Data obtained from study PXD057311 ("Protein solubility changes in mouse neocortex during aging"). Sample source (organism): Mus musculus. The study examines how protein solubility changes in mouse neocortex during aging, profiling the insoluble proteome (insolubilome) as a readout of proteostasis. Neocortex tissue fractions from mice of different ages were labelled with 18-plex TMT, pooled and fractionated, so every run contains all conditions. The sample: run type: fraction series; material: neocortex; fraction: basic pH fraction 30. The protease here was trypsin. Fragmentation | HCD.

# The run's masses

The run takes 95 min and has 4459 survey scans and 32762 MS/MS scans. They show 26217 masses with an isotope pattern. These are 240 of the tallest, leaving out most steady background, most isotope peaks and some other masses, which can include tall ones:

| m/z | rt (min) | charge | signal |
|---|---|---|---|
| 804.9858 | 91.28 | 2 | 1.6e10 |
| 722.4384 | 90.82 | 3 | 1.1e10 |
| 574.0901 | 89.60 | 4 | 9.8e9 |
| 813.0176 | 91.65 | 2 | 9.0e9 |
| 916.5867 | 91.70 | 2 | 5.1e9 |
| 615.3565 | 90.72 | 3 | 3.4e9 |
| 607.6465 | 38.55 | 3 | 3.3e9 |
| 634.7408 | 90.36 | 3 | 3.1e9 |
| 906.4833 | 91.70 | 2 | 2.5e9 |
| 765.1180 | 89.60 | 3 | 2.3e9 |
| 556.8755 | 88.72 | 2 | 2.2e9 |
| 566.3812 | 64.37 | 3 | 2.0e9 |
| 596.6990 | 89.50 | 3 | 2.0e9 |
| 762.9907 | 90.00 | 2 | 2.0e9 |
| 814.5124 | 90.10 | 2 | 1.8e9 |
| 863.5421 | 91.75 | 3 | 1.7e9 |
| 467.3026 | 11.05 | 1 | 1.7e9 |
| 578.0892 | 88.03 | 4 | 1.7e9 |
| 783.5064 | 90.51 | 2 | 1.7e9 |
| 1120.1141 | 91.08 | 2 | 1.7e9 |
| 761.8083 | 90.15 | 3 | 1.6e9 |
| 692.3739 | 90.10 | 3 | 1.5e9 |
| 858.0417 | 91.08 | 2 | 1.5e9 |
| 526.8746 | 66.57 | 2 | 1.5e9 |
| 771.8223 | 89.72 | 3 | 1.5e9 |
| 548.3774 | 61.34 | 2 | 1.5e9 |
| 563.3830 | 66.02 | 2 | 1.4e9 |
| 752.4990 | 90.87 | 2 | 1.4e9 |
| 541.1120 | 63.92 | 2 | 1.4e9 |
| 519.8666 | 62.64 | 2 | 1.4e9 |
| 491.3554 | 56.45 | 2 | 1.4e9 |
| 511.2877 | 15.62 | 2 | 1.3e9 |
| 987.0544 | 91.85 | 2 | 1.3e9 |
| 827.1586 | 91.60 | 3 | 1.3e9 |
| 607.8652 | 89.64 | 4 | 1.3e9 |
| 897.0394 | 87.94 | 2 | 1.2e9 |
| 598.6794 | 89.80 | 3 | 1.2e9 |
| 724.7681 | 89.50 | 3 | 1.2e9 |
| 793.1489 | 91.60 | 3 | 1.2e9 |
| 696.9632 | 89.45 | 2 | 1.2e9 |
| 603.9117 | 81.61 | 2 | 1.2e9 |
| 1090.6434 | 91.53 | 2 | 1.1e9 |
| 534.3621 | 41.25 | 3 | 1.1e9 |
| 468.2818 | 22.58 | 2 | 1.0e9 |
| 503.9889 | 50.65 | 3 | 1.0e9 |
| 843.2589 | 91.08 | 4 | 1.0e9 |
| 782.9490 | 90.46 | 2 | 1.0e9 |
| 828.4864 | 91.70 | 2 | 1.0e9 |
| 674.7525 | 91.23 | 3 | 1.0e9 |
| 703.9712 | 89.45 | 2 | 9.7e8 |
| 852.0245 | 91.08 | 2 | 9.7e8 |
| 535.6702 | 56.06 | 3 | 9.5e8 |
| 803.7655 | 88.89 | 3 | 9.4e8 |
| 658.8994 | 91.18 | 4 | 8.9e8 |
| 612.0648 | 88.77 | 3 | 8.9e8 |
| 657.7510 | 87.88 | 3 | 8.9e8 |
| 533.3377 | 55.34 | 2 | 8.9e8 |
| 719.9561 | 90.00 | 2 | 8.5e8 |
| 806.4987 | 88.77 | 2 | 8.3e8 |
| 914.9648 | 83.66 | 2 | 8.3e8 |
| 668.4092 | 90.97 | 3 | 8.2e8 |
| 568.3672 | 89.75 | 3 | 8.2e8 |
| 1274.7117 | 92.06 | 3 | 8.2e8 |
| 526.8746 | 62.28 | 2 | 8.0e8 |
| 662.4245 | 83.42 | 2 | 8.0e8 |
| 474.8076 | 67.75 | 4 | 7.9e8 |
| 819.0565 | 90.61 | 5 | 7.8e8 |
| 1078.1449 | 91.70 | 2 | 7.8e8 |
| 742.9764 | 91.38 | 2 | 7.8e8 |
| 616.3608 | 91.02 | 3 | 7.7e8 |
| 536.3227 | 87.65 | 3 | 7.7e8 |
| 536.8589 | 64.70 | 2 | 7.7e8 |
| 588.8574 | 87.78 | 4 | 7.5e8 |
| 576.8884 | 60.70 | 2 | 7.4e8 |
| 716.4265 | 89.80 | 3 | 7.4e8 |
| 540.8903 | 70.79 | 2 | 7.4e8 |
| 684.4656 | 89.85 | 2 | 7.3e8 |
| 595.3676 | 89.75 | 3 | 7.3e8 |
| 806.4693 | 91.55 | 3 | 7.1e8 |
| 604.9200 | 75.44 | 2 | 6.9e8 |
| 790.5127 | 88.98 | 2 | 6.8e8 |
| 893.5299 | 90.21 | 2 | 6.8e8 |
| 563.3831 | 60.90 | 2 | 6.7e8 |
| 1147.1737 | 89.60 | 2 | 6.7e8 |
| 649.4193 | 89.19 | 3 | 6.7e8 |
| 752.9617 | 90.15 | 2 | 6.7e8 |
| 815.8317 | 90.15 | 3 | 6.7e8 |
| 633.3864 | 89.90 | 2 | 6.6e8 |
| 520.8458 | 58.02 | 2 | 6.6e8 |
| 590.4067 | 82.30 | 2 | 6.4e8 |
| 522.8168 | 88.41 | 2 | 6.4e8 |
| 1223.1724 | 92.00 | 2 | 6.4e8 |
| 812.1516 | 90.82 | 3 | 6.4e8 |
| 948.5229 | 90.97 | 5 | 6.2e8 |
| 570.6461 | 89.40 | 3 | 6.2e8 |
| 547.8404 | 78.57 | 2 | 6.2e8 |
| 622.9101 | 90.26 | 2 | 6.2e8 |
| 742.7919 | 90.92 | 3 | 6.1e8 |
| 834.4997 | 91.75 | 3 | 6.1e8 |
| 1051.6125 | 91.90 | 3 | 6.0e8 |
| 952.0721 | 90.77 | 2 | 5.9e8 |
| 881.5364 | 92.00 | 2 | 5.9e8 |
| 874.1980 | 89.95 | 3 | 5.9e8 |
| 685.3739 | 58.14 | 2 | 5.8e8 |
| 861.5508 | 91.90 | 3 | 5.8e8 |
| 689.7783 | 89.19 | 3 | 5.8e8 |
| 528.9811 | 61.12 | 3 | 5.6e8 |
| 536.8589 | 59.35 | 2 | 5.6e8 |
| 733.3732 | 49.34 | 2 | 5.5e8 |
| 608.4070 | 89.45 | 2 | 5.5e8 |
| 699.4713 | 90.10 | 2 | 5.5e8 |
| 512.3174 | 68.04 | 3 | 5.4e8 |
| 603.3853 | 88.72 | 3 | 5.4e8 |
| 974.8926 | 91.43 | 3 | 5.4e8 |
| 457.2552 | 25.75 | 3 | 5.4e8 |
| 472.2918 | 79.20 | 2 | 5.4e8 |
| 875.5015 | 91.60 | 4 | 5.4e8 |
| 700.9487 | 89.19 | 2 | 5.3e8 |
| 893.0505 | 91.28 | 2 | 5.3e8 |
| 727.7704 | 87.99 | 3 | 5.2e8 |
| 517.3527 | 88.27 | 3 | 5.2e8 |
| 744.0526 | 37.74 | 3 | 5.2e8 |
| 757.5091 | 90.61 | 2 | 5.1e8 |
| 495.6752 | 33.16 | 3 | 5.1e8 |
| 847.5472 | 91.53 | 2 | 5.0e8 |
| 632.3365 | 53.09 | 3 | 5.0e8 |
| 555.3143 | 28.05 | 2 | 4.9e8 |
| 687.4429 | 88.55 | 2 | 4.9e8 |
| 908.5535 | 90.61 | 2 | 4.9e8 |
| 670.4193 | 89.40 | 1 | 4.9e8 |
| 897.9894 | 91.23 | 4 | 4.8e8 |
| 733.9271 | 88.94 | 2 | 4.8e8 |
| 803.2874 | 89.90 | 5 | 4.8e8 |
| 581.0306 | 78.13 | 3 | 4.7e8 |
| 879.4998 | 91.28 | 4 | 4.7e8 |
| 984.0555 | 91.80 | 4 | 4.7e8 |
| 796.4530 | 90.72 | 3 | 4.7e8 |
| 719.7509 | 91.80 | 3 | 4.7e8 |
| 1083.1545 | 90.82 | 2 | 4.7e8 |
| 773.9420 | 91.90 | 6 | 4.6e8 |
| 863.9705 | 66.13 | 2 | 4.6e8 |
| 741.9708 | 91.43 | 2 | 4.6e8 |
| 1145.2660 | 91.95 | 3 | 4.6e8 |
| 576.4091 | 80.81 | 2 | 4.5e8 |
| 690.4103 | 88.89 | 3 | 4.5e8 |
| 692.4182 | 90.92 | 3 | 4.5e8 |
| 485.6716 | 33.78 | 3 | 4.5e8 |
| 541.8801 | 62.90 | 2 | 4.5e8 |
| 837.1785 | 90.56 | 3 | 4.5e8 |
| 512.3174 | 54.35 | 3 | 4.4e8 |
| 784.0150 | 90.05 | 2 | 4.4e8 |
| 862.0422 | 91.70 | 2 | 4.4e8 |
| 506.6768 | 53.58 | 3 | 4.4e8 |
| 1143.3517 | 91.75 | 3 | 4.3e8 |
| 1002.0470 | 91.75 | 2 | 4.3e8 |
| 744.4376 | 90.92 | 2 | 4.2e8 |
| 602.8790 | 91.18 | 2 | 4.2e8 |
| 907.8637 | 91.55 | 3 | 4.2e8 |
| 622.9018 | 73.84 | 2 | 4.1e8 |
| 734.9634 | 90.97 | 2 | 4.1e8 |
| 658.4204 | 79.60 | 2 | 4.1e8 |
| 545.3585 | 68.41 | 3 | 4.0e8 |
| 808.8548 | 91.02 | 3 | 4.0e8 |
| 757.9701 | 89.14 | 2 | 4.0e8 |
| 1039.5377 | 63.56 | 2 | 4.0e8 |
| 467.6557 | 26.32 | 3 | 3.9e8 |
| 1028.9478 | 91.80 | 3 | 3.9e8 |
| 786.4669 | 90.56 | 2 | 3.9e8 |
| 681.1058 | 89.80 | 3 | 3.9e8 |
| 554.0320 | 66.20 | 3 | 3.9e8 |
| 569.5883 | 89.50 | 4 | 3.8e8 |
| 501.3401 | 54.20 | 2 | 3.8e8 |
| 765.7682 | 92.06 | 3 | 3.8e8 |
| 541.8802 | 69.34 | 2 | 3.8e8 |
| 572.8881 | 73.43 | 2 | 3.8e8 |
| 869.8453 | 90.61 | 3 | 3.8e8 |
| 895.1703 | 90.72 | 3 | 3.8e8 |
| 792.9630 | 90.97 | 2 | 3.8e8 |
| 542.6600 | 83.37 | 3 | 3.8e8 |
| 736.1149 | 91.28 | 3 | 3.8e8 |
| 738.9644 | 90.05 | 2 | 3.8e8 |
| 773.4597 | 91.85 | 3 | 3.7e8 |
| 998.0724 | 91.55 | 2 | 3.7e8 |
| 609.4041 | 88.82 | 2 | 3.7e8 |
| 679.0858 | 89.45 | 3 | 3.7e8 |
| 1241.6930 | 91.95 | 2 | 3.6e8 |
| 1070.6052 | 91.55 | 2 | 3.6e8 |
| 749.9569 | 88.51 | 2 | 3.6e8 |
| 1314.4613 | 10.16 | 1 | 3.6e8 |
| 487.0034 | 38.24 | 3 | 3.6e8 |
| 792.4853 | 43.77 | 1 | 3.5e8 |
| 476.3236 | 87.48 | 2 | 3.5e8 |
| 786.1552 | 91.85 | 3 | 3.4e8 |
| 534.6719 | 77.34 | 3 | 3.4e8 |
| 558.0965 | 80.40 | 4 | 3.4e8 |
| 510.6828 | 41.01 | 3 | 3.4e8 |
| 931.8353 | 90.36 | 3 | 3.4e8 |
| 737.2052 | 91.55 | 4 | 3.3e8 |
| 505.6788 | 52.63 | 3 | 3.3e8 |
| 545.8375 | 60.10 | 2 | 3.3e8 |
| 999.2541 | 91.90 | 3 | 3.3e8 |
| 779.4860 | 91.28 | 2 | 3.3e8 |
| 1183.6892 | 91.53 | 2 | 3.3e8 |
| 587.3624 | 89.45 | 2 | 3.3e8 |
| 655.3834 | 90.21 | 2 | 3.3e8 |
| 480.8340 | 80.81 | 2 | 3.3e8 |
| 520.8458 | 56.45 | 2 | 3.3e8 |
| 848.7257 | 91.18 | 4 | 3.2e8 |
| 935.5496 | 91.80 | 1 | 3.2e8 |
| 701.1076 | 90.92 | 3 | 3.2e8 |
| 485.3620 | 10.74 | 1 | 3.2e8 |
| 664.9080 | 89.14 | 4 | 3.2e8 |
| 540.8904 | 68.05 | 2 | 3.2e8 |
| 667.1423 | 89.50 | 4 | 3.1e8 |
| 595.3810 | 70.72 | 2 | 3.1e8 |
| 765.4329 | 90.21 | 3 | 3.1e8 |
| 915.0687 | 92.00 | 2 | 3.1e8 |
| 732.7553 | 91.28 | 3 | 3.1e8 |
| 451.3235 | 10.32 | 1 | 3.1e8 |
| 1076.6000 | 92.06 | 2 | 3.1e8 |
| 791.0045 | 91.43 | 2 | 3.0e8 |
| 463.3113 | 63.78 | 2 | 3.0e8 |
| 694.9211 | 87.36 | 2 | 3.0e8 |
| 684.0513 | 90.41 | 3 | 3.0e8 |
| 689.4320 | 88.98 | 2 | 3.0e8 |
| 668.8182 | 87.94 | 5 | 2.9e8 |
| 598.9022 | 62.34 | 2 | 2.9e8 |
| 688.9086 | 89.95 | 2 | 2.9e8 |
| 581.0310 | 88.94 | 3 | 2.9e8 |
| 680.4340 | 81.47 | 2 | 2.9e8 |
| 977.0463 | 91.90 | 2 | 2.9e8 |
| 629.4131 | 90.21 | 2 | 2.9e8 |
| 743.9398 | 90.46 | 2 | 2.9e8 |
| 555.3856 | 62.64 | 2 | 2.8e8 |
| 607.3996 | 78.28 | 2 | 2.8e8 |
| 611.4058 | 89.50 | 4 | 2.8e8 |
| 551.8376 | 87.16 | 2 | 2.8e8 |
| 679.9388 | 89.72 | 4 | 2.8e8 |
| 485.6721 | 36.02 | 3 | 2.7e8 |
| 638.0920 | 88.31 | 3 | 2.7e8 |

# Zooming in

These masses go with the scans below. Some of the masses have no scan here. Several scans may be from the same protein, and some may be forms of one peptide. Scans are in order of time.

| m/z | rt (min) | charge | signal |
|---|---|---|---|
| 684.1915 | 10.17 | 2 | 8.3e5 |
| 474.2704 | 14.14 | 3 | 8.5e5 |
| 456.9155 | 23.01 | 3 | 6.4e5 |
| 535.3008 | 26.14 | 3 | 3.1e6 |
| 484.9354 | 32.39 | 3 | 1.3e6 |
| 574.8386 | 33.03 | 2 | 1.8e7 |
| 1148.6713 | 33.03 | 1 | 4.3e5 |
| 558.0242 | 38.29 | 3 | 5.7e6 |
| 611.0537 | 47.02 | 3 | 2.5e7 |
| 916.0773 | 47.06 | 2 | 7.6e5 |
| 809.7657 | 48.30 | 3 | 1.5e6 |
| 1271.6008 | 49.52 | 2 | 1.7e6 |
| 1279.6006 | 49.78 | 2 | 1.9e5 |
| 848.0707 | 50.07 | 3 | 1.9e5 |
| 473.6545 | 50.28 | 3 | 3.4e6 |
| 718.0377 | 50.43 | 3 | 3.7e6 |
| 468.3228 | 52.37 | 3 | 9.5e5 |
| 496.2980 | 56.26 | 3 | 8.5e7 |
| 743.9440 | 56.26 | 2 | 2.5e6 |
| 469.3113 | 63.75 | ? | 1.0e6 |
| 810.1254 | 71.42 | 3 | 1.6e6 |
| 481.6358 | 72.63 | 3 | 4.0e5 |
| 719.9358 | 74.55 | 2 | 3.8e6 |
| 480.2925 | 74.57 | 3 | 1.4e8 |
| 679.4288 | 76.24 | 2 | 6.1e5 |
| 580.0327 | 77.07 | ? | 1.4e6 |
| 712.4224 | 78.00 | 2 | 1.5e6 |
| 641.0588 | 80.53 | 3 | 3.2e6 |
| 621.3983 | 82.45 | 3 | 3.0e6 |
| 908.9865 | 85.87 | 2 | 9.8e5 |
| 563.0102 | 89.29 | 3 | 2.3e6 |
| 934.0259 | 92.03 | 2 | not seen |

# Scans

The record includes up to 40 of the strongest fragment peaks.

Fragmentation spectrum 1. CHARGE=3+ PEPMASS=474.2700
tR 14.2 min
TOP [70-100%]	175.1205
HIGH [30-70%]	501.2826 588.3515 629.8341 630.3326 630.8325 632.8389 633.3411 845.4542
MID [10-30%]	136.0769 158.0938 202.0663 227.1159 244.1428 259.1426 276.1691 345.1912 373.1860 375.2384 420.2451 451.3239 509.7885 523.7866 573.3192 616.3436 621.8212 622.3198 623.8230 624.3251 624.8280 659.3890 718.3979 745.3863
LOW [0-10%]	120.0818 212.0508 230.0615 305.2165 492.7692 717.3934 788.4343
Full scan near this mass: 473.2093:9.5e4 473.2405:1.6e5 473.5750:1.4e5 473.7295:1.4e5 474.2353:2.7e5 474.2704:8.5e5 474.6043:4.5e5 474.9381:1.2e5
Match: [+304.2071]-DRGEANVVTR
Confidence in the match: almost certain
From: Protein C3orf33 homolog (Q8BN57)
Ions assigned:
158.0938 y1-NH3+
175.1205 y1+
259.1426 y2-NH3+
276.1691 y2+
305.2165 tag ion
375.2384 y3+
420.2451 b1+
492.7692 y9-NH3++
501.2826 y9++
523.7866 b7++
573.3192 b8++
588.3515 y5+
616.3436 b3-NH3+
659.3890 y6+
745.3863 b4-NH3+
788.4343 y7+
845.4542 y8+

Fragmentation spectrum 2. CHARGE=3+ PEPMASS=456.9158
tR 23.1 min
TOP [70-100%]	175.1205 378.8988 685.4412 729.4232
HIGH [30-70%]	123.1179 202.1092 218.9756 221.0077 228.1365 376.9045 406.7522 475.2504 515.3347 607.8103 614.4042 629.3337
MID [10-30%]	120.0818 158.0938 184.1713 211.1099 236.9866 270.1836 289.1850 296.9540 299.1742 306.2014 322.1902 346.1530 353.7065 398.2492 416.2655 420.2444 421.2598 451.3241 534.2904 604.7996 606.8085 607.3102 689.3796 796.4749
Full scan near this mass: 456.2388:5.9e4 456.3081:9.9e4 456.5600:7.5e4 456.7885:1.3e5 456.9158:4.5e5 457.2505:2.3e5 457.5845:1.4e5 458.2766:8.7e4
Match: [+304.2071]-DNEERVFR
Confidence in the match: almost certain
From: Protein kinase C epsilon type (Prkce, P16054)
Ions assigned:
120.0818 imm(F)
158.0938 y1-NH3+
175.1205 y1+
289.1850 y4++
322.1902 y2+
353.7065 y5++
420.2444 b1+
421.2598 y3+
475.2504 y7++
534.2904 b2+
689.3796 y5-NH3+

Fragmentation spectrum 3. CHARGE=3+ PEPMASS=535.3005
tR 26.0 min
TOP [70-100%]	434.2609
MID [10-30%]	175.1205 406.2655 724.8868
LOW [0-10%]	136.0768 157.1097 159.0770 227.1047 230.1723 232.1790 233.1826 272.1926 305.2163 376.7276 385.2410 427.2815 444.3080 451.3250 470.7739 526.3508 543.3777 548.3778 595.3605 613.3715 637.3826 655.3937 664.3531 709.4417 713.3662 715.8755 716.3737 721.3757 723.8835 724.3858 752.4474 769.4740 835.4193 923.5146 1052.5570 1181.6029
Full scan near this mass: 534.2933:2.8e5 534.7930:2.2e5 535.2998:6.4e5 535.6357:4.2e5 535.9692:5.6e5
Match: [+304.2071]-TEEGNPEVLRR
Confidence in the match: almost certain
From: Son of sevenless homolog 1 (Sos1, Q62245)
Ions assigned:
157.1097 y1-H2O+
175.1205 y1+
272.1926 y4++
305.2163 tag ion
376.7276 y6-NH3++
385.2410 y6++
406.2655 b1+
427.2815 y3-NH3+
444.3080 y3+
470.7739 y8++
526.3508 y4-NH3+
543.3777 y4+
595.3605 internal PEVLR
655.3937 y5-NH3+
664.3531 b3+
721.3757 b4+
752.4474 y6-NH3+
769.4740 y6+
835.4193 b5+
923.5146 y8-NH3+
1052.5570 y9-NH3+
1181.6029 y10-NH3+

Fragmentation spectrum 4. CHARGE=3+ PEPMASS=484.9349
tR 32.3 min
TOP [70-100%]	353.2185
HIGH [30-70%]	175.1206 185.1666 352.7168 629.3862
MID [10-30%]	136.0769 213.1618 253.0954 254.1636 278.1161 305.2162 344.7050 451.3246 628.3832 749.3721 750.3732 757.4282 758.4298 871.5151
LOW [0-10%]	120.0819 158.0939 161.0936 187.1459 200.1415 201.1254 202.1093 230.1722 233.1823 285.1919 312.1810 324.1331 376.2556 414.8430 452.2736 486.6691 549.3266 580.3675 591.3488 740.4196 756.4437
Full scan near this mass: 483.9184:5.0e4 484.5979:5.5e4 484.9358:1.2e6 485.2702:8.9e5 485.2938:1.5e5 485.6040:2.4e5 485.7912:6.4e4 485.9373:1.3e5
Match: [+304.2071]-AEEDPRLYR
Confidence in the match: highly likely
From: Membrane-associated phosphatidylinositol transfer protein 1 (Pitpnm1, O35954)
Ions assigned:
136.0769 imm(Y)
158.0939 y1-NH3+
175.1206 y1+
305.2162 tag ion
352.7168 y5++
376.2556 b1+
749.3721 b4+

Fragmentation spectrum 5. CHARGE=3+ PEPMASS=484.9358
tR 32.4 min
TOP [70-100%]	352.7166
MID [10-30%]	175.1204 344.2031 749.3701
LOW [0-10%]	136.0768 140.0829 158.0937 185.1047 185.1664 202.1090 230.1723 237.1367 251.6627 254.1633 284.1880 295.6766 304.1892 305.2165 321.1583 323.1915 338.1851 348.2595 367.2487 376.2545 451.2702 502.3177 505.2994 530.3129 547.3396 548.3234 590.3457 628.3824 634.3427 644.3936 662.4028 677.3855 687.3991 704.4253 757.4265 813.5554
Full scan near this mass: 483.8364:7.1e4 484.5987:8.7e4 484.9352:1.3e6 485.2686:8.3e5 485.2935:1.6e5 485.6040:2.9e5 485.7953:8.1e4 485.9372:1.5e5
Same precursor as scan 4 and at about the same time. The peaks in common include that scan's b1+, b4+, y1+ and y5++.
Match: [+304.2071]-AEEDPRLYR
Confidence in the match: almost certain
From: Membrane-associated phosphatidylinositol transfer protein 1 (Pitpnm1, O35954)
Ions assigned:
136.0768 imm(Y)
158.0937 y1-NH3+
175.1204 y1+
254.1633 internal PR
295.6766 y4-NH3++
304.1892 y4++
305.2165 tag ion
321.1583 y2-NH3+
338.1851 y2+
344.2031 y5-NH3++
348.2595 a1+
352.7166 y5++
367.2487 internal PRL
376.2545 b1+
451.2702 y3+
505.2994 b2+
530.3129 internal PRLY
590.3457 y4-NH3+
634.3427 b3+
687.3991 y5-NH3+
704.4253 y5+
749.3701 b4+

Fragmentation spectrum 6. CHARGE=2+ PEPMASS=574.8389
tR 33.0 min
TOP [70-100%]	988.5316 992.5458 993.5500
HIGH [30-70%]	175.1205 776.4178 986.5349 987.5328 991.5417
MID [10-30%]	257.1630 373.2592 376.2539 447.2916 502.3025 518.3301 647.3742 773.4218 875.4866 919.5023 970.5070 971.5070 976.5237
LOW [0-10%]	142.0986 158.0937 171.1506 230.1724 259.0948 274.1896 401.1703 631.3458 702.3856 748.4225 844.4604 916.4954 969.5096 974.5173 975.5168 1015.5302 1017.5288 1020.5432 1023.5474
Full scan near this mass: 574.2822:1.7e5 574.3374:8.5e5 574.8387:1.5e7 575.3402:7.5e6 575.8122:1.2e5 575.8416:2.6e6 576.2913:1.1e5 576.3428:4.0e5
Match: [+304.2071]-AAAEEVVR
Confidence in the match: almost certain
From: Diacylglycerol kinase (Dgkz, A2AHJ7)
Ions assigned:
158.0937 y1-NH3+
175.1205 y1+
257.1630 y2-NH3+
274.1896 y2+
373.2592 y3+
376.2539 b1+
401.1703 internal AAEE
447.2916 b2+
502.3025 y4+
518.3301 b3+
631.3458 y5+
647.3742 b4+
702.3856 y6+
748.4225 a5+
773.4218 y7+
776.4178 b5+
875.4866 b6+

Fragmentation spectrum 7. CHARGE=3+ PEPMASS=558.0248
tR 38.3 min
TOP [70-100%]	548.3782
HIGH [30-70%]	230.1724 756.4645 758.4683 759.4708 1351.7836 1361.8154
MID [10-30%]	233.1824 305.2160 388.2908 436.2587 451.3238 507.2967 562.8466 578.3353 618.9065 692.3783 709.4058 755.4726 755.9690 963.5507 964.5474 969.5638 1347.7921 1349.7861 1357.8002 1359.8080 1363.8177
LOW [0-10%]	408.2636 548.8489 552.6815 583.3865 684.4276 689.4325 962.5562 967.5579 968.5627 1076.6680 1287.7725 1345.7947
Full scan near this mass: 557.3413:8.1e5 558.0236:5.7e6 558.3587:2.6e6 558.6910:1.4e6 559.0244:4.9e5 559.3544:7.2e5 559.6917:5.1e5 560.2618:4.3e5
Match: [+304.2071]-MAANK[+304.2071]PK[+304.2071]
Confidence in the match: almost certain
From: Ras-related protein Ral-A (Rala, P63321)
Ions assigned:
305.2160 tag ion
408.2636 a1+
436.2587 b1+
451.3238 y1+
507.2967 b2+
548.3782 y2+
562.8466 b5++
578.3353 b3+
583.3865 y5++
618.9065 y6++
689.4325 internal AANK[+304.2071]
692.3783 b4+

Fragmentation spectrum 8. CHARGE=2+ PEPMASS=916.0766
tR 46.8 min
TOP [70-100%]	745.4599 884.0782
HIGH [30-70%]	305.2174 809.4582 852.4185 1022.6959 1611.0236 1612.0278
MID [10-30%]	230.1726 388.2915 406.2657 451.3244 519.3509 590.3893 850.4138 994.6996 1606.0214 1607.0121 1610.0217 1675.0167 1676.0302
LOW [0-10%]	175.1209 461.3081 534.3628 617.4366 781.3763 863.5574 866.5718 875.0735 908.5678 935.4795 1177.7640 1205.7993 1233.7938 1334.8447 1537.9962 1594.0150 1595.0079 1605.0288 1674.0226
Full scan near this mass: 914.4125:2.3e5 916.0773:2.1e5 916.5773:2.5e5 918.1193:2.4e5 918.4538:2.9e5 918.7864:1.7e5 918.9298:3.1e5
Match: [+304.2071]-TLAK[+304.2071]PNM[+15.9949]K[+304.2071]
Confidence in the match: almost certain
From: Trifunctional enzyme subunit beta, mitochondrial (Hadhb, Q99JY0)
Ions assigned:
305.2174 tag ion
406.2657 b1+
451.3244 y1+
519.3509 b2+
534.3628 y2-CH4SO+
590.3893 b3+
617.4366 internal LAK[+304.2071]
745.4599 y4-CH4SO+
809.4582 y4+
884.0782 precursor-CH4SO++
994.6996 a4+
1022.6959 b4+
1177.7640 y5-CH4SO+
1205.7993 a6+
1233.7938 b6+

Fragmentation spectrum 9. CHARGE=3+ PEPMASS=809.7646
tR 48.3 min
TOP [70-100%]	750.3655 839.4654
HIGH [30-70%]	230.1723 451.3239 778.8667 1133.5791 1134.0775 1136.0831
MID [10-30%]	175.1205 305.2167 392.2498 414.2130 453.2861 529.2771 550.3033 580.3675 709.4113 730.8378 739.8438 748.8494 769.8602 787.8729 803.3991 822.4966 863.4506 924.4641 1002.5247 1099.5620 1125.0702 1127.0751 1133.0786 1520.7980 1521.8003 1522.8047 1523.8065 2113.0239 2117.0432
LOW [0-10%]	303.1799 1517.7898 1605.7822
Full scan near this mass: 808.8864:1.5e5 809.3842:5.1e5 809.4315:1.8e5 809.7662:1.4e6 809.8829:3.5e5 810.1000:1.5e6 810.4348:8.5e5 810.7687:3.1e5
Match: [+304.2071]-SNEDLRQQNSELEEK[+304.2071]
Confidence in the match: almost certain
From: Golgin subfamily A member 2 (Golga2, Q921M4)
Ions assigned:
305.2167 tag ion
392.2498 b1+
451.3239 y1+
580.3675 y2+
709.4113 y3+
750.3655 b4+
803.3991 b11++
822.4966 y4+
839.4654 y11++
863.4506 b5+
924.4641 b13++
1002.5247 b6-NH3+
1605.7822 b11+

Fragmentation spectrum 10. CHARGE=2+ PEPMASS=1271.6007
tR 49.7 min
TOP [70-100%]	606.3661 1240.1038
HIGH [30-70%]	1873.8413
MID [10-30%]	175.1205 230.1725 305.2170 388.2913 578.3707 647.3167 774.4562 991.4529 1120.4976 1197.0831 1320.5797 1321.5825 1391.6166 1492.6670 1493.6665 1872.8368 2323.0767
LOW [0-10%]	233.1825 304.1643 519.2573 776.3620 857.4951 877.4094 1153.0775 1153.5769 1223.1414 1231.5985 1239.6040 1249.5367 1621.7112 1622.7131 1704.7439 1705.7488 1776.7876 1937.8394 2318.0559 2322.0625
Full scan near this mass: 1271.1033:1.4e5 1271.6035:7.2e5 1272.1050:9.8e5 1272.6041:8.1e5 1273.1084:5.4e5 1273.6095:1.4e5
Match: [+42.0106]-MK[+304.2071]PAM[+15.9949]ETAAEENTEQSQER
Confidence in the match: almost certain
From: Neuronal membrane glycoprotein M6-b (Gpm6b, P35803)
Ions assigned:
175.1205 y1+
304.1643 y2+
305.2170 tag ion
519.2573 y4+
578.3707 a2+
606.3661 b2+
647.3167 y5+
774.4562 b4+
776.3620 y6+
857.4951 b5-CH4SO+
877.4094 y7+
991.4529 y8+
1120.4976 y9+
1239.6040 precursor-CH4SO++
1249.5367 y10+
1320.5797 y11+
1321.5825 y11+ M+1
1391.6166 y12+
1492.6670 y13+
1493.6665 y13+ M+1
1621.7112 y14+
1622.7131 y14+ M+1
1704.7439 y15-CH4SO+
1705.7488 y15-CH4SO+ M+1
1872.8368 y17-CH4SO+

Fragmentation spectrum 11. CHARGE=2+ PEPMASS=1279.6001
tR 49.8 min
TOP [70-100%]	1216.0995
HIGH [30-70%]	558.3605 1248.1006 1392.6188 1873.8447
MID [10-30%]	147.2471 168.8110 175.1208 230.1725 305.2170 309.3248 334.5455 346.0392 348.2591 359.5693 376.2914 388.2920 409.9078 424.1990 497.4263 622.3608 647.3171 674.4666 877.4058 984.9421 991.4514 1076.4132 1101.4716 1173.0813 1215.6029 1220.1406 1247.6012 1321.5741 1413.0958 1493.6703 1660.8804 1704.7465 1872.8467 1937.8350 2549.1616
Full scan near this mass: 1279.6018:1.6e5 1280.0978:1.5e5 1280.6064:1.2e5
Compared with scan 10, the neutral mass is about 16.00 Da heavier. Recurring here: scan 10's y1+, y5+, y7+ and y8+. Moved by the same mass: that scan's b2+ to 622.3608.
Match: [+42.0106]-M[+15.9949]K[+304.2071]PAM[+15.9949]ETAAEENTEQSQER
Confidence in the match: highly likely
From: Neuronal membrane glycoprotein M6-b (Gpm6b, P35803)
Ions assigned:
175.1208 y1+
305.2170 tag ion
558.3605 b2-CH4SO+
622.3608 b2+
647.3171 y5+
877.4058 y7+
991.4514 y8+
1247.6012 precursor-CH4SO++
1704.7465 y15-CH4SO+
1872.8467 y17-CH4SO+

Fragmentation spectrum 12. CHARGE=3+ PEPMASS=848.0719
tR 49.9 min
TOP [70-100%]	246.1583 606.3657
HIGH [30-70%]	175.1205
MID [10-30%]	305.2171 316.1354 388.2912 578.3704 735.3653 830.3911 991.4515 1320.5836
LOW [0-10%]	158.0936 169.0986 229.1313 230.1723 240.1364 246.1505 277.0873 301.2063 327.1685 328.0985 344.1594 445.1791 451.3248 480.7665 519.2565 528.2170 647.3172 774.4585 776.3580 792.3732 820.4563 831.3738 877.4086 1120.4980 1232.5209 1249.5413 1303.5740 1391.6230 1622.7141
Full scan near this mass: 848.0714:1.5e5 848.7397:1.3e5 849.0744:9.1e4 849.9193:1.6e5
The same neutral mass as scan 10, at another charge and at about the same time. Recurring here: that scan's y5+, y6+, y7+, y8+, y9+, y10+, y11+ and y12+.
Match: [+42.0106]-MK[+304.2071]PAM[+15.9949]ETAAEENTEQSQER
Confidence in the match: almost certain
From: Neuronal membrane glycoprotein M6-b (Gpm6b, P35803)
Ions assigned:
158.0936 y1-NH3+
169.0986 internal PA
175.1205 y1+
277.0873 internal M[+15.9949]E
305.2171 tag ion
316.1354 internal PAM[+15.9949]
344.1594 internal QSQ
445.1791 internal PAM[+15.9949]E
519.2565 y4+
578.3704 a2+
606.3657 b2+
647.3172 y5+
774.4585 b4+
776.3580 y6+
877.4086 y7+
991.4515 y8+
1120.4980 y9+
1232.5209 y10-NH3+
1249.5413 y10+
1320.5836 y11+
1391.6230 y12+

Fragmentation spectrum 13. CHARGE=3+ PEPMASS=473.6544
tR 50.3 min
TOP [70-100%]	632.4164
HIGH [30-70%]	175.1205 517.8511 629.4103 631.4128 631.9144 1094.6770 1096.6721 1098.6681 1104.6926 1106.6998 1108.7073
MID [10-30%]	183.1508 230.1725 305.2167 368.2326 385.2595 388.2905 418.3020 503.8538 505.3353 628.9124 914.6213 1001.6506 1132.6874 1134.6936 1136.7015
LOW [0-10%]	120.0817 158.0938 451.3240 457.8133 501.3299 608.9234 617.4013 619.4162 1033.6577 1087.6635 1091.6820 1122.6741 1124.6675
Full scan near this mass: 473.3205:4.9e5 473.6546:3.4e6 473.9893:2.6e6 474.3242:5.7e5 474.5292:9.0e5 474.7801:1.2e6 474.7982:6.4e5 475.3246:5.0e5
Match: [+304.2071]-LSPK[+304.2071]PLR
Confidence in the match: highly likely
From: Pleckstrin homology domain-containing family F member 1 (Plekhf1, Q3TB82)
Ions assigned:
158.0938 y1-NH3+
175.1205 y1+
305.2167 tag ion
368.2326 y3-NH3+
385.2595 y3+
418.3020 b1+
457.8133 y5++
501.3299 y6++
505.3353 b2+
517.8511 b4++
617.4013 internal SPK[+304.2071]
914.6213 y5+
1001.6506 y6+

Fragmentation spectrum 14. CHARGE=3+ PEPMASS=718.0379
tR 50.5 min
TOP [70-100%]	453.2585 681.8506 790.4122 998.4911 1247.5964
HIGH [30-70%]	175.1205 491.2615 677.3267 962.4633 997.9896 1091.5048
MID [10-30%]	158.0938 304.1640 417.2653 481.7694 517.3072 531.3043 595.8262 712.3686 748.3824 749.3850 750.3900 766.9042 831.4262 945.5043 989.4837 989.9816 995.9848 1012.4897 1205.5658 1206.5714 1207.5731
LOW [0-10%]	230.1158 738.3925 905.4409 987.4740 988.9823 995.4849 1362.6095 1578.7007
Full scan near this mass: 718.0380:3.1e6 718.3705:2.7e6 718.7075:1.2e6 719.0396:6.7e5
Match: [+304.2071]-LRSEDGVEGDLGETQSR
Confidence in the match: almost certain
From: AHNAK nucleoprotein (Ahnak, E9Q616)
Ions assigned:
158.0938 y1-NH3+
175.1205 y1+
230.1158 internal TQ
453.2585 b5++
481.7694 b6++
491.2615 y4+
531.3043 b7++
595.8262 b8++
677.3267 y6+
681.8506 b10++
712.3686 precursor-NH3+++
738.3925 b11++
766.9042 b12++
790.4122 y7+
831.4262 b13++
905.4409 y8+
945.5043 b6-NH3+
962.4633 y9+
1091.5048 y10+
1247.5964 y12+
1578.7007 y15+

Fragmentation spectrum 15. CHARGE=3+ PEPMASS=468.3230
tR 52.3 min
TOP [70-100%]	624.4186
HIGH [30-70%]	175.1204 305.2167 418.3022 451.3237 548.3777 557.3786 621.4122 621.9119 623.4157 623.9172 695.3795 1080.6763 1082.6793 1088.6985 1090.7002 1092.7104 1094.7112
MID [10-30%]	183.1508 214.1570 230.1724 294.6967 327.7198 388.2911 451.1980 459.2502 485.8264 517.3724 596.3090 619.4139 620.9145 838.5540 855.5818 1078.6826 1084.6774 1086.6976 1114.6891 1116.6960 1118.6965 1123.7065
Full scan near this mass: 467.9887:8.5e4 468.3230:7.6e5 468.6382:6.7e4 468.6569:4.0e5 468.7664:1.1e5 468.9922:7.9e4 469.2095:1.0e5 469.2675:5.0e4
Match: [+304.2071]-LRPIAPK[+304.2071]
Confidence in the match: almost certain
From: Teashirt homolog 2 (Tshz2, Q68FE9)
Ions assigned:
305.2167 tag ion
327.7198 b3-NH3++
418.3022 b1+
451.3237 y1+
548.3777 y2+
557.3786 b2-NH3+
619.4139 y3+
838.5540 b5-NH3+
855.5818 b5+

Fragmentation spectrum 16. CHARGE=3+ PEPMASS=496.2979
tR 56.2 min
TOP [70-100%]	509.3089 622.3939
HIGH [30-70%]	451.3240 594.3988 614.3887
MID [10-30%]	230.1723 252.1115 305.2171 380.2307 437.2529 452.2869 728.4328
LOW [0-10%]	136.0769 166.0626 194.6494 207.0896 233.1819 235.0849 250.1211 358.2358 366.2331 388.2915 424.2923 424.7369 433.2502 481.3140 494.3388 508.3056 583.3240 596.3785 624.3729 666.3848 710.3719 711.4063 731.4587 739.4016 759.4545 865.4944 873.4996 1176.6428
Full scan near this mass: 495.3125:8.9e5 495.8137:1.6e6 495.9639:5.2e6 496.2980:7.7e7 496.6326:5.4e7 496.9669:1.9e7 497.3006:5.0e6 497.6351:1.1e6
Match: [+304.2071]-FGIHNYK[+304.2071]
Confidence in the match: almost certain
From: Protein kinase C epsilon type (Prkce, P16054)
Ions assigned:
136.0769 imm(Y)
252.1115 internal HN
305.2171 tag ion
380.2307 b4++
424.2923 a1+
424.7369 y4-NH3++
433.2502 y4++
437.2529 b5++
451.3240 y1+
452.2869 b1+
481.3140 a2+
509.3089 b2+
594.3988 a3+
596.3785 y2-H2O+
614.3887 y2+
622.3939 b3+
711.4063 y3-NH3+
728.4328 y3+
731.4587 a4+
759.4545 b4+
865.4944 y4+
873.4996 b5+

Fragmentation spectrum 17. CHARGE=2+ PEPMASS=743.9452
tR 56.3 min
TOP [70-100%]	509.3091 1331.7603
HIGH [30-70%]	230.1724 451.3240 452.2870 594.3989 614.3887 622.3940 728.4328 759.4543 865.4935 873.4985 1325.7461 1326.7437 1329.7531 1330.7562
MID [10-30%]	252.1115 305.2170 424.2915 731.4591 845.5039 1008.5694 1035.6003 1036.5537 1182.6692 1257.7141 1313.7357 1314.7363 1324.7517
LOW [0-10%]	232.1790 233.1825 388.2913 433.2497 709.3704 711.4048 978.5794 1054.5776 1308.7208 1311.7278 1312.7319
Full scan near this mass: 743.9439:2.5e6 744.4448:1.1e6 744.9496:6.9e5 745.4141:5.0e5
The same neutral mass as scan 16, in a different charge state and at about the same time. Recurring here: scan 16's b3+, b4+, b5+, y1+, y2+, y3+, y4+ and y4++.
Match: [+304.2071]-FGIHNYK[+304.2071]
Confidence in the match: almost certain
From: Protein kinase C epsilon type (Prkce, P16054)
Ions assigned:
252.1115 internal HN
305.2170 tag ion
424.2915 a1+
433.2497 y4++
451.3240 y1+
452.2870 b1+
509.3091 b2+
594.3989 a3+
614.3887 y2+
622.3940 b3+
711.4048 y3-NH3+
728.4328 y3+
731.4591 a4+
759.4543 b4+
845.5039 a5+
865.4935 y4+
873.4985 b5+
978.5794 y5+
1008.5694 a6+
1035.6003 y6+
1036.5537 b6+

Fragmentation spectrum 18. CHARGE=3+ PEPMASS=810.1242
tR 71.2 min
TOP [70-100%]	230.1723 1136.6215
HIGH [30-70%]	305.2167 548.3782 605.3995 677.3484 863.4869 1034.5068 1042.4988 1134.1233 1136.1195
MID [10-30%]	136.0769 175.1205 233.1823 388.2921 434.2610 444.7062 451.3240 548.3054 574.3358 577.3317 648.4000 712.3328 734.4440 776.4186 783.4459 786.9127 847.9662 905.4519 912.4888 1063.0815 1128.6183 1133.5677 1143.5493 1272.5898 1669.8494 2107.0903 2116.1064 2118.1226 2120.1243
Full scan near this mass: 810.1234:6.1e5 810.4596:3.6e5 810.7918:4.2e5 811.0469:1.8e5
Match: [+304.2071]-ENEVEEVK[+304.2071]EEGPK[+304.2071]
Confidence in the match: almost certain
From: SERPINE1 mRNA-binding protein 1 (Serbp1, Q9CY58)
Ions assigned:
305.2167 tag ion
434.2610 b1+
451.3240 y1+
548.3054 b2+
548.3782 y2+
605.3995 y3+
648.4000 y6++
677.3484 b3+
734.4440 y4+
776.4186 b4+
783.4459 b8++
847.9662 b9++
863.4869 y5+
912.4888 b10++
1034.5068 b6+
1133.5677 b7+

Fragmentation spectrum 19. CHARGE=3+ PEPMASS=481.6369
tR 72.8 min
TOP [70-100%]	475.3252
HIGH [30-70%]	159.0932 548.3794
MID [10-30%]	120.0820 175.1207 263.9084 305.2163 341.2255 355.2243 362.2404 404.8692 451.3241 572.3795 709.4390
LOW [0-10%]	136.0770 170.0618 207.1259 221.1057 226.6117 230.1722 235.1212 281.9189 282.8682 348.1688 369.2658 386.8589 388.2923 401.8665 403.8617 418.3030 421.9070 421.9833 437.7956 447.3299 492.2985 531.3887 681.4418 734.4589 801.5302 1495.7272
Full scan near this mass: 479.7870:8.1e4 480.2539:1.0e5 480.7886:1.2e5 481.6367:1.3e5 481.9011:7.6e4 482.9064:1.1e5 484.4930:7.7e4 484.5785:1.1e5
Match: [+304.2071]-GLPHWPK[+304.2071]
Confidence in the match: almost certain
From: Carboxylesterase 1F (Ces1f, Q91WU0)
Ions assigned:
159.0932 imm(W)
207.1259 internal PH-CO
235.1212 internal PH
305.2163 tag ion
355.2243 b4++
362.2404 b1+
447.3299 a2+
451.3241 y1+
475.3252 b2+
548.3794 y2+
572.3795 b3+
681.4418 a4+
709.4390 b4+
734.4589 y3+

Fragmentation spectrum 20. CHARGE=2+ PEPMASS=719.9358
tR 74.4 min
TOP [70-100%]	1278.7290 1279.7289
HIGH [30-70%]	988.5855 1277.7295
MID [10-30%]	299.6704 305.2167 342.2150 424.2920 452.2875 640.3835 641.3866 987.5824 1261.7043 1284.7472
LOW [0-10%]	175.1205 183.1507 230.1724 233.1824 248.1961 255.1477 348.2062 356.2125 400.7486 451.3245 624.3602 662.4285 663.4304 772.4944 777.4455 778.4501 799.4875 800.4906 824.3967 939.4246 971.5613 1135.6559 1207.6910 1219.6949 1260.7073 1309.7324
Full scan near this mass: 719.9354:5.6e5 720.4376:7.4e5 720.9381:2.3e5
Match: [+304.2071]-FPLHPLTGPR
Confidence in the match: highly likely
From: Ankyrin repeat and sterile alpha motif domain containing 1B (Anks1b, S4R2H2)
Ions assigned:
175.1205 y1+
255.1477 y2-NH3+
305.2167 tag ion
424.2920 a1+
452.2875 b1+
640.3835 y6+
662.4285 b3+
777.4455 y7+
799.4875 b4+
987.5824 y9+

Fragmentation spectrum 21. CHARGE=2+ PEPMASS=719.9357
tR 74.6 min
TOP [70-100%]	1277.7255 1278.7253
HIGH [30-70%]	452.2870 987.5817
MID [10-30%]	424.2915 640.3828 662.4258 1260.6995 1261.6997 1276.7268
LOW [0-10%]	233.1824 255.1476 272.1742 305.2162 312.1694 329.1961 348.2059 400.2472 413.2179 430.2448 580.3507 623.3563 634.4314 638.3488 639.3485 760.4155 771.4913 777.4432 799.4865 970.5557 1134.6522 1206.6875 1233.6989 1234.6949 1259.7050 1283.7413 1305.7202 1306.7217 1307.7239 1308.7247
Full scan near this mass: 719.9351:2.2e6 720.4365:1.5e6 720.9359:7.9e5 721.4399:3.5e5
Same precursor as scan 20 and at about the same time. Recurring here: scan 20's b1+, b3+, b4+, y6+, y7+ and y9+.
Match: [+304.2071]-FPLHPLTGPR
Confidence in the match: almost certain
From: Ankyrin repeat and sterile alpha motif domain containing 1B (Anks1b, S4R2H2)
Ions assigned:
255.1476 y2-NH3+
272.1742 y2+
305.2162 tag ion
312.1694 y3-NH3+
329.1961 y3+
348.2059 internal PLH
413.2179 y4-NH3+
424.2915 a1+
430.2448 y4+
452.2870 b1+
623.3563 y6-NH3+
634.4314 a3+
640.3828 y6+
662.4258 b3+
760.4155 y7-NH3+
771.4913 a4+
777.4432 y7+
799.4865 b4+
970.5557 y9-NH3+
987.5817 y9+

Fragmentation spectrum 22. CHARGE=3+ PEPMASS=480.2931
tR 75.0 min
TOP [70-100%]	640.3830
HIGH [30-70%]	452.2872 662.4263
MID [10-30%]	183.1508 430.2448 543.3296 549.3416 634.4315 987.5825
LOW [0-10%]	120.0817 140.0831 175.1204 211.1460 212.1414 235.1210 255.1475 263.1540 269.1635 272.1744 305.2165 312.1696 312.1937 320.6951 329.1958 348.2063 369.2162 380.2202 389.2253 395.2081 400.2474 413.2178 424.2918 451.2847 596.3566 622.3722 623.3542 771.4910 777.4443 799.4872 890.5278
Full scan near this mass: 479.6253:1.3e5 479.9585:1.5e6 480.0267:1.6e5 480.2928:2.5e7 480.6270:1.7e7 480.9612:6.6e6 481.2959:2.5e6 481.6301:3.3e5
The same neutral mass as scan 20, at another charge. The peaks in common include that scan's b1+, b3+, b4+, y1+, y6+, y7+ and y9+.
Match: [+304.2071]-FPLHPLTGPR
Confidence in the match: almost certain
From: Ankyrin repeat and sterile alpha motif domain containing 1B (Anks1b, S4R2H2)
Ions assigned:
120.0817 imm(F)
175.1204 y1+
183.1508 internal PL-CO
211.1460 internal PL
235.1210 internal HP
255.1475 y2-NH3+
272.1744 y2+
305.2165 tag ion
312.1696 y3-NH3+
312.1937 internal PLT
320.6951 y6++
329.1958 y3+
348.2063 internal PLH
369.2162 internal PLTG
380.2202 y7-H2O++
389.2253 y7++
400.2474 b4++
413.2178 y4-NH3+
424.2918 a1+
430.2448 y4+
452.2872 b1+
543.3296 y5+
549.3416 b2+
622.3722 y6-H2O+
623.3542 y6-NH3+
634.4315 a3+
640.3830 y6+
662.4263 b3+
771.4910 a4+
777.4443 y7+
799.4872 b4+
890.5278 y8+
987.5825 y9+

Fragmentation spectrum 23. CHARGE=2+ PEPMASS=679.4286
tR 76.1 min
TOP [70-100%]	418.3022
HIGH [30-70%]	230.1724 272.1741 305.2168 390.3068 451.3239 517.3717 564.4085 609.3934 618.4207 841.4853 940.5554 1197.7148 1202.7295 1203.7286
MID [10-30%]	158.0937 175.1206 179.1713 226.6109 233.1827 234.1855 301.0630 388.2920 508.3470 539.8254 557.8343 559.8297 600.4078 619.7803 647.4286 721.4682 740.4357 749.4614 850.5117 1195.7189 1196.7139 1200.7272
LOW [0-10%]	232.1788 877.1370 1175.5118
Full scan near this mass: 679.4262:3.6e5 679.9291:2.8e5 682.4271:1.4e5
Match: [+304.2071]-IVTMTGK[+304.2071]
Confidence in the match: almost certain
From: Erythrocyte membrane protein band 4.1 like 3 (Epb41l3, A0A5F8MPE1)
Ions assigned:
305.2168 tag ion
390.3068 a1+
418.3022 b1+
451.3239 y1+
508.3470 y2+
517.3717 b2+
600.4078 b3-H2O+
609.3934 y3+
618.4207 b3+
721.4682 a4+
740.4357 y4+
749.4614 b4+
841.4853 y5+
850.5117 b5+
940.5554 y6+

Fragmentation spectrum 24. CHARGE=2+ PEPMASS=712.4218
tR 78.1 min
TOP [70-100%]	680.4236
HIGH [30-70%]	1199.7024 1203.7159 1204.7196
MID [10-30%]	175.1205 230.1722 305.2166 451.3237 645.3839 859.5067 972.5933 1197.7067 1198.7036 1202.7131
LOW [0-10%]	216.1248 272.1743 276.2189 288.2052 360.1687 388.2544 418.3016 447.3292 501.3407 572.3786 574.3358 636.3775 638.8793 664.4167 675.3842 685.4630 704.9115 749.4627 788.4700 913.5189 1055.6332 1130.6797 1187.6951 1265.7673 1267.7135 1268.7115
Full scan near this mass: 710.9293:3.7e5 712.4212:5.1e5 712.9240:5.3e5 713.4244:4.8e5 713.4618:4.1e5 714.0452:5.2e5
Match: [+304.2071]-M[+15.9949]LAITANTLR
Confidence in the match: highly likely
From: Dynamin-like GTPase OPA1, mitochondrial (Opa1, P58281)
Ions assigned:
175.1205 y1+
288.2052 y2+
305.2166 tag ion
501.3407 b2-CH4SO+
572.3786 b3-CH4SO+
574.3358 y5+
636.3775 b3+
675.3842 y6+
680.4236 precursor-CH4SO++
685.4630 b4-CH4SO+
749.4627 b4+
788.4700 y7+
859.5067 y8+
972.5933 y9+

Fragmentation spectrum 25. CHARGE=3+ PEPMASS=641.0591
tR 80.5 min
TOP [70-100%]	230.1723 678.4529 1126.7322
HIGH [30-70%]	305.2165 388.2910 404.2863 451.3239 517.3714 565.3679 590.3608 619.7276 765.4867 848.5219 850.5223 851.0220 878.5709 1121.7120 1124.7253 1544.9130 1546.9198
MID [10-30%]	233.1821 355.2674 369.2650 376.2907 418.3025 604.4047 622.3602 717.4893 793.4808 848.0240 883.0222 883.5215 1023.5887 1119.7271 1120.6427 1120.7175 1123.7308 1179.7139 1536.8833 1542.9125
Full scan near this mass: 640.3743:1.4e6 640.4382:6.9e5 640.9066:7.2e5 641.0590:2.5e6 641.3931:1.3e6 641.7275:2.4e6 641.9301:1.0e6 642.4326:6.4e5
Match: [+304.2071]-K[+304.2071]MM[+15.9949]LDLNK[+304.2071]
Confidence in the match: more likely than not
Other possibilities: [+304.2071]-K[+304.2071]M[+15.9949]MLDLNK[+304.2071] (less likely)
Localization is not certain.
From: Trifunctional enzyme subunit beta, mitochondrial (Hadhb, Q99JY0)
Ions assigned under the best match:
305.2165 tag ion
369.2650 b1++
451.3239 y1+
565.3679 y2+
619.7276 precursor-CH4SO+++
622.3602 b5++
678.4529 y3+
793.4808 y4+
1120.6427 y7-CH4SO+
1179.7139 b5-CH4SO+

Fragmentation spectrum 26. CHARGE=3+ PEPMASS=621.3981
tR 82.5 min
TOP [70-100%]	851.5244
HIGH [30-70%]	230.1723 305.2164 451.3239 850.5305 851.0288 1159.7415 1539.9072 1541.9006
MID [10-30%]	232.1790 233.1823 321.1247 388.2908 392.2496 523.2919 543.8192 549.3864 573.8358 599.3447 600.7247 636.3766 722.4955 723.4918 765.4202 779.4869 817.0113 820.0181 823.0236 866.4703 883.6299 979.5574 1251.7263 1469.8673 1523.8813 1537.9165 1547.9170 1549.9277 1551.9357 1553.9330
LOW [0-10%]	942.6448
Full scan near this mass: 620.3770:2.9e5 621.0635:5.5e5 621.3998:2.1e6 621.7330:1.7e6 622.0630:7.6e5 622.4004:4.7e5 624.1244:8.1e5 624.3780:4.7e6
Match: [+304.2071]-SMLETIK[+304.2071]K[+304.2071]
Confidence in the match: almost certain
From: Glutamate receptor ionotropic, delta-2 (Grid2, Q61625)
Ions assigned:
305.2164 tag ion
392.2496 b1+
451.3239 y1+
523.2919 b2+
549.3864 y4++
636.3766 b3+
765.4202 b4+
866.4703 b5+
883.6299 y2+
979.5574 b6+

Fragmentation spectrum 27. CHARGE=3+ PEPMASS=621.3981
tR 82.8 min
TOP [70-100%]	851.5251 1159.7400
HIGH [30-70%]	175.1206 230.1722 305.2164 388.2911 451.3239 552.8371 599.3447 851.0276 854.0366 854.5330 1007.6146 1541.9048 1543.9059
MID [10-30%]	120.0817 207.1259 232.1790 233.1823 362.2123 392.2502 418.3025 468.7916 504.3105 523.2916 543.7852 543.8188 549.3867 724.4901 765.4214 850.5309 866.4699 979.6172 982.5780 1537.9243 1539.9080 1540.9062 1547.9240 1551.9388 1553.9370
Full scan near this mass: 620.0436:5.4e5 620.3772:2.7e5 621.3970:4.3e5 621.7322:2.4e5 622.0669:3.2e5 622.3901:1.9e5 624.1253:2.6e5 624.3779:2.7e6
The same precursor as scan 26 and at about the same time. Recurring here: that scan's b1+, b2+, b4+, b5+, y1+ and y4++.
Match: [+304.2071]-SMLETIK[+304.2071]K[+304.2071]
Confidence in the match: highly likely
From: Glutamate receptor ionotropic, delta-2 (Grid2, Q61625)
Ions assigned:
305.2164 tag ion
392.2502 b1+
451.3239 y1+
523.2916 b2+
549.3867 y4++
765.4214 b4+
866.4699 b5+

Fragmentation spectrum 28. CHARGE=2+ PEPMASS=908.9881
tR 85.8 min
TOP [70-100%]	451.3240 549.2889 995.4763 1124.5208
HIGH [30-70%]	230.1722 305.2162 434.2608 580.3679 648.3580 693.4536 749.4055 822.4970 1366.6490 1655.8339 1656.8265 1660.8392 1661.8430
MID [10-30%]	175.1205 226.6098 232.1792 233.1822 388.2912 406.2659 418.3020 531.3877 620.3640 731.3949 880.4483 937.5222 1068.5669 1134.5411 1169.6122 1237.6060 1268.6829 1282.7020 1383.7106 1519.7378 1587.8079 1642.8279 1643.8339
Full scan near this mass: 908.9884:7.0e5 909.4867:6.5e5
Match: [+304.2071]-EDVTMDEIEK[+304.2071]
Confidence in the match: almost certain
From: ATP-dependent translocase ABCB1 (Abcb1a, P21447) (or a close relative)
Ions assigned:
305.2162 tag ion
406.2659 a1+
434.2608 b1+
451.3240 y1+
549.2889 b2+
580.3679 y2+
620.3640 a3+
648.3580 b3+
693.4536 y3+
731.3949 b4-H2O+
749.4055 b4+
822.4970 y4+
880.4483 b5+
937.5222 y5+
995.4763 b6+
1068.5669 y6+
1124.5208 b7+
1169.6122 y7+
1237.6060 b8+
1268.6829 y8+
1366.6490 b9+
1383.7106 y9+

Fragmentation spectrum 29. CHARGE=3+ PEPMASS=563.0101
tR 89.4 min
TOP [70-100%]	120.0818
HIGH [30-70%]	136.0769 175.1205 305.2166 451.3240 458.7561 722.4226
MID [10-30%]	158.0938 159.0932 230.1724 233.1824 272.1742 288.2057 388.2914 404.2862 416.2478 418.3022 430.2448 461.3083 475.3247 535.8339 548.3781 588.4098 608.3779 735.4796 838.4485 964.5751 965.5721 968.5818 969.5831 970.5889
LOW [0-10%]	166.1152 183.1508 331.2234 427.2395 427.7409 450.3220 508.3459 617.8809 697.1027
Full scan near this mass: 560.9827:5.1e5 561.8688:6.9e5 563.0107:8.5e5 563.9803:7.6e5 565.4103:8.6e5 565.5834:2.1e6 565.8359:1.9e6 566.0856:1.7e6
Match: [+304.2071]-GLLFVPPNVDRR
Confidence in the match: almost certain
From: Leucine-rich repeat and fibronectin type-III domain-containing protein 4 (Lrfn4, Q80XU8)
Ions assigned:
120.0818 imm(F)
158.0938 y1-NH3+
166.1152 y2++
175.1205 y1+
305.2166 tag ion
331.2234 y2+
427.2395 y7++
475.3247 b2+
588.4098 b3+
735.4796 b4+

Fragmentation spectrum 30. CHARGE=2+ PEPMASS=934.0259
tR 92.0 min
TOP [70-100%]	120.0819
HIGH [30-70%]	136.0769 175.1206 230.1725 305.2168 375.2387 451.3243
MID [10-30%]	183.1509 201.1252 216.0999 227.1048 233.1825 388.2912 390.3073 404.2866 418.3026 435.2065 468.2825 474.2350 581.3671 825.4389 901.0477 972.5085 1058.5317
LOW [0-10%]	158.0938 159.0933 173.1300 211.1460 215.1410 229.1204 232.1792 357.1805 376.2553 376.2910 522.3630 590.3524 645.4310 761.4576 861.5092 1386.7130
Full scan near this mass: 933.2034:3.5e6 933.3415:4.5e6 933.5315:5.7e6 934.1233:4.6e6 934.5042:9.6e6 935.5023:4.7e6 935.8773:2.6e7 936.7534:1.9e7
Match: [+304.2071]-FNFLEQAFDK[+304.2071]
Confidence in the match: less likely
From: BTB/POZ domain-containing protein KCTD12 (Kctd12, Q6WVG3), if the peptide is right
Ions assigned:
120.0819 imm(F)
305.2168 tag ion
451.3243 y1+

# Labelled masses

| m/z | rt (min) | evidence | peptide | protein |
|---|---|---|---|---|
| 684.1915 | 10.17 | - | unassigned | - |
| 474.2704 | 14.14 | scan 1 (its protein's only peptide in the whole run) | [+304.2071]-DRGEANVVTR | Protein C3orf33 homolog (Q8BN57) (rests on one peptide) |
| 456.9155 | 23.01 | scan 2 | [+304.2071]-DNEERVFR | Prkce |
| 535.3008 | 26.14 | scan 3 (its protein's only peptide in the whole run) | [+304.2071]-TEEGNPEVLRR | Sos1 (rests on one peptide) |
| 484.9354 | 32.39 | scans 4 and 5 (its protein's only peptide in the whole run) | [+304.2071]-AEEDPRLYR | Pitpnm1 (rests on one peptide) |
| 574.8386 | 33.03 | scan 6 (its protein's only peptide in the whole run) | [+304.2071]-AAAEEVVR | Dgkz (rests on one peptide) |
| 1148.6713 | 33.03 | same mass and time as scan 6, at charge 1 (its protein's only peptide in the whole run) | [+304.2071]-AAAEEVVR | Dgkz (rests on one peptide) |
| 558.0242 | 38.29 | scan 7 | [+304.2071]-MAANK[+304.2071]PK[+304.2071] | Rala |
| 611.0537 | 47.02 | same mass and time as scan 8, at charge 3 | [+304.2071]-TLAK[+304.2071]PNM[+15.9949]K[+304.2071] | Hadhb |
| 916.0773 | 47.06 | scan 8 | [+304.2071]-TLAK[+304.2071]PNM[+15.9949]K[+304.2071] | Hadhb |
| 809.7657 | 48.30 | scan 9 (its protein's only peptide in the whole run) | [+304.2071]-SNEDLRQQNSELEEK[+304.2071] | Golga2 (rests on one peptide) |
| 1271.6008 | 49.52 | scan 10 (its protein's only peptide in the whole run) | [+42.0106]-MK[+304.2071]PAM[+15.9949]ETAAEENTEQSQER | Gpm6b (rests on one peptide) |
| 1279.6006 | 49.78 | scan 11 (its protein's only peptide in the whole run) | [+42.0106]-M[+15.9949]K[+304.2071]PAM[+15.9949]ETAAEENTEQSQER | Gpm6b (rests on one peptide) |
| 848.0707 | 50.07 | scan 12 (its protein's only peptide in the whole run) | [+42.0106]-MK[+304.2071]PAM[+15.9949]ETAAEENTEQSQER | Gpm6b (rests on one peptide) |
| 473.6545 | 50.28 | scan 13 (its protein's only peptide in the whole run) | [+304.2071]-LSPK[+304.2071]PLR | Plekhf1 (rests on one peptide) |
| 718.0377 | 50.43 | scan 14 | [+304.2071]-LRSEDGVEGDLGETQSR | Ahnak |
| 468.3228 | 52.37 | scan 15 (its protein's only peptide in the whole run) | [+304.2071]-LRPIAPK[+304.2071] | Tshz2 (rests on one peptide) |
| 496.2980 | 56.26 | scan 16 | [+304.2071]-FGIHNYK[+304.2071] | Prkce |
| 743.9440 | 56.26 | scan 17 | [+304.2071]-FGIHNYK[+304.2071] | Prkce |
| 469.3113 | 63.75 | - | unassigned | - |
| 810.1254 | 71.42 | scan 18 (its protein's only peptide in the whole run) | [+304.2071]-ENEVEEVK[+304.2071]EEGPK[+304.2071] | Serbp1 (rests on one peptide) |
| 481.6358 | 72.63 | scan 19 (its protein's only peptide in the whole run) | [+304.2071]-GLPHWPK[+304.2071] | Ces1f (rests on one peptide) |
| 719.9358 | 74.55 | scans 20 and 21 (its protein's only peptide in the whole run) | [+304.2071]-FPLHPLTGPR | Anks1b (rests on one peptide) |
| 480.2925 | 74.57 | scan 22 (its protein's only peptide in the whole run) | [+304.2071]-FPLHPLTGPR | Anks1b (rests on one peptide) |
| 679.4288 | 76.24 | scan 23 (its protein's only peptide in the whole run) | [+304.2071]-IVTMTGK[+304.2071] | Epb41l3 (rests on one peptide) |
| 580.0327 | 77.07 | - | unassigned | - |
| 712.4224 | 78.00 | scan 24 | [+304.2071]-M[+15.9949]LAITANTLR | Opa1 |
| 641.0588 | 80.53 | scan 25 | [+304.2071]-K[+304.2071]MM[+15.9949]LDLNK[+304.2071] (site uncertain) | Hadhb |
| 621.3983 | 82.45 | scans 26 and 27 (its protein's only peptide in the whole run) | [+304.2071]-SMLETIK[+304.2071]K[+304.2071] | Grid2 (rests on one peptide) |
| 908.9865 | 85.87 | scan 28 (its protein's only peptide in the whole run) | [+304.2071]-EDVTMDEIEK[+304.2071] | Abcb1a (or a close relative) (rests on one peptide) |
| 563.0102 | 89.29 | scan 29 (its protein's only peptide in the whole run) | [+304.2071]-GLLFVPPNVDRR | Lrfn4 (rests on one peptide) |
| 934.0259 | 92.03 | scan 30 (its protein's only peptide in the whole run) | [+304.2071]-FNFLEQAFDK[+304.2071] (only a guess) | Kctd12, if the peptide is right (rests on one peptide) |

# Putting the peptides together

- Scans 2, 16 and 17: 2 peptides of Protein kinase C epsilon type (Prkce, P16054). These scans cover residues 141-148 and 245-251 of its 737 residues.
- Scans 8 and 25: 2 peptides of Trifunctional enzyme subunit beta, mitochondrial (Hadhb, Q99JY0). These scans cover residues 46-53 and 182-189 of its 475 residues.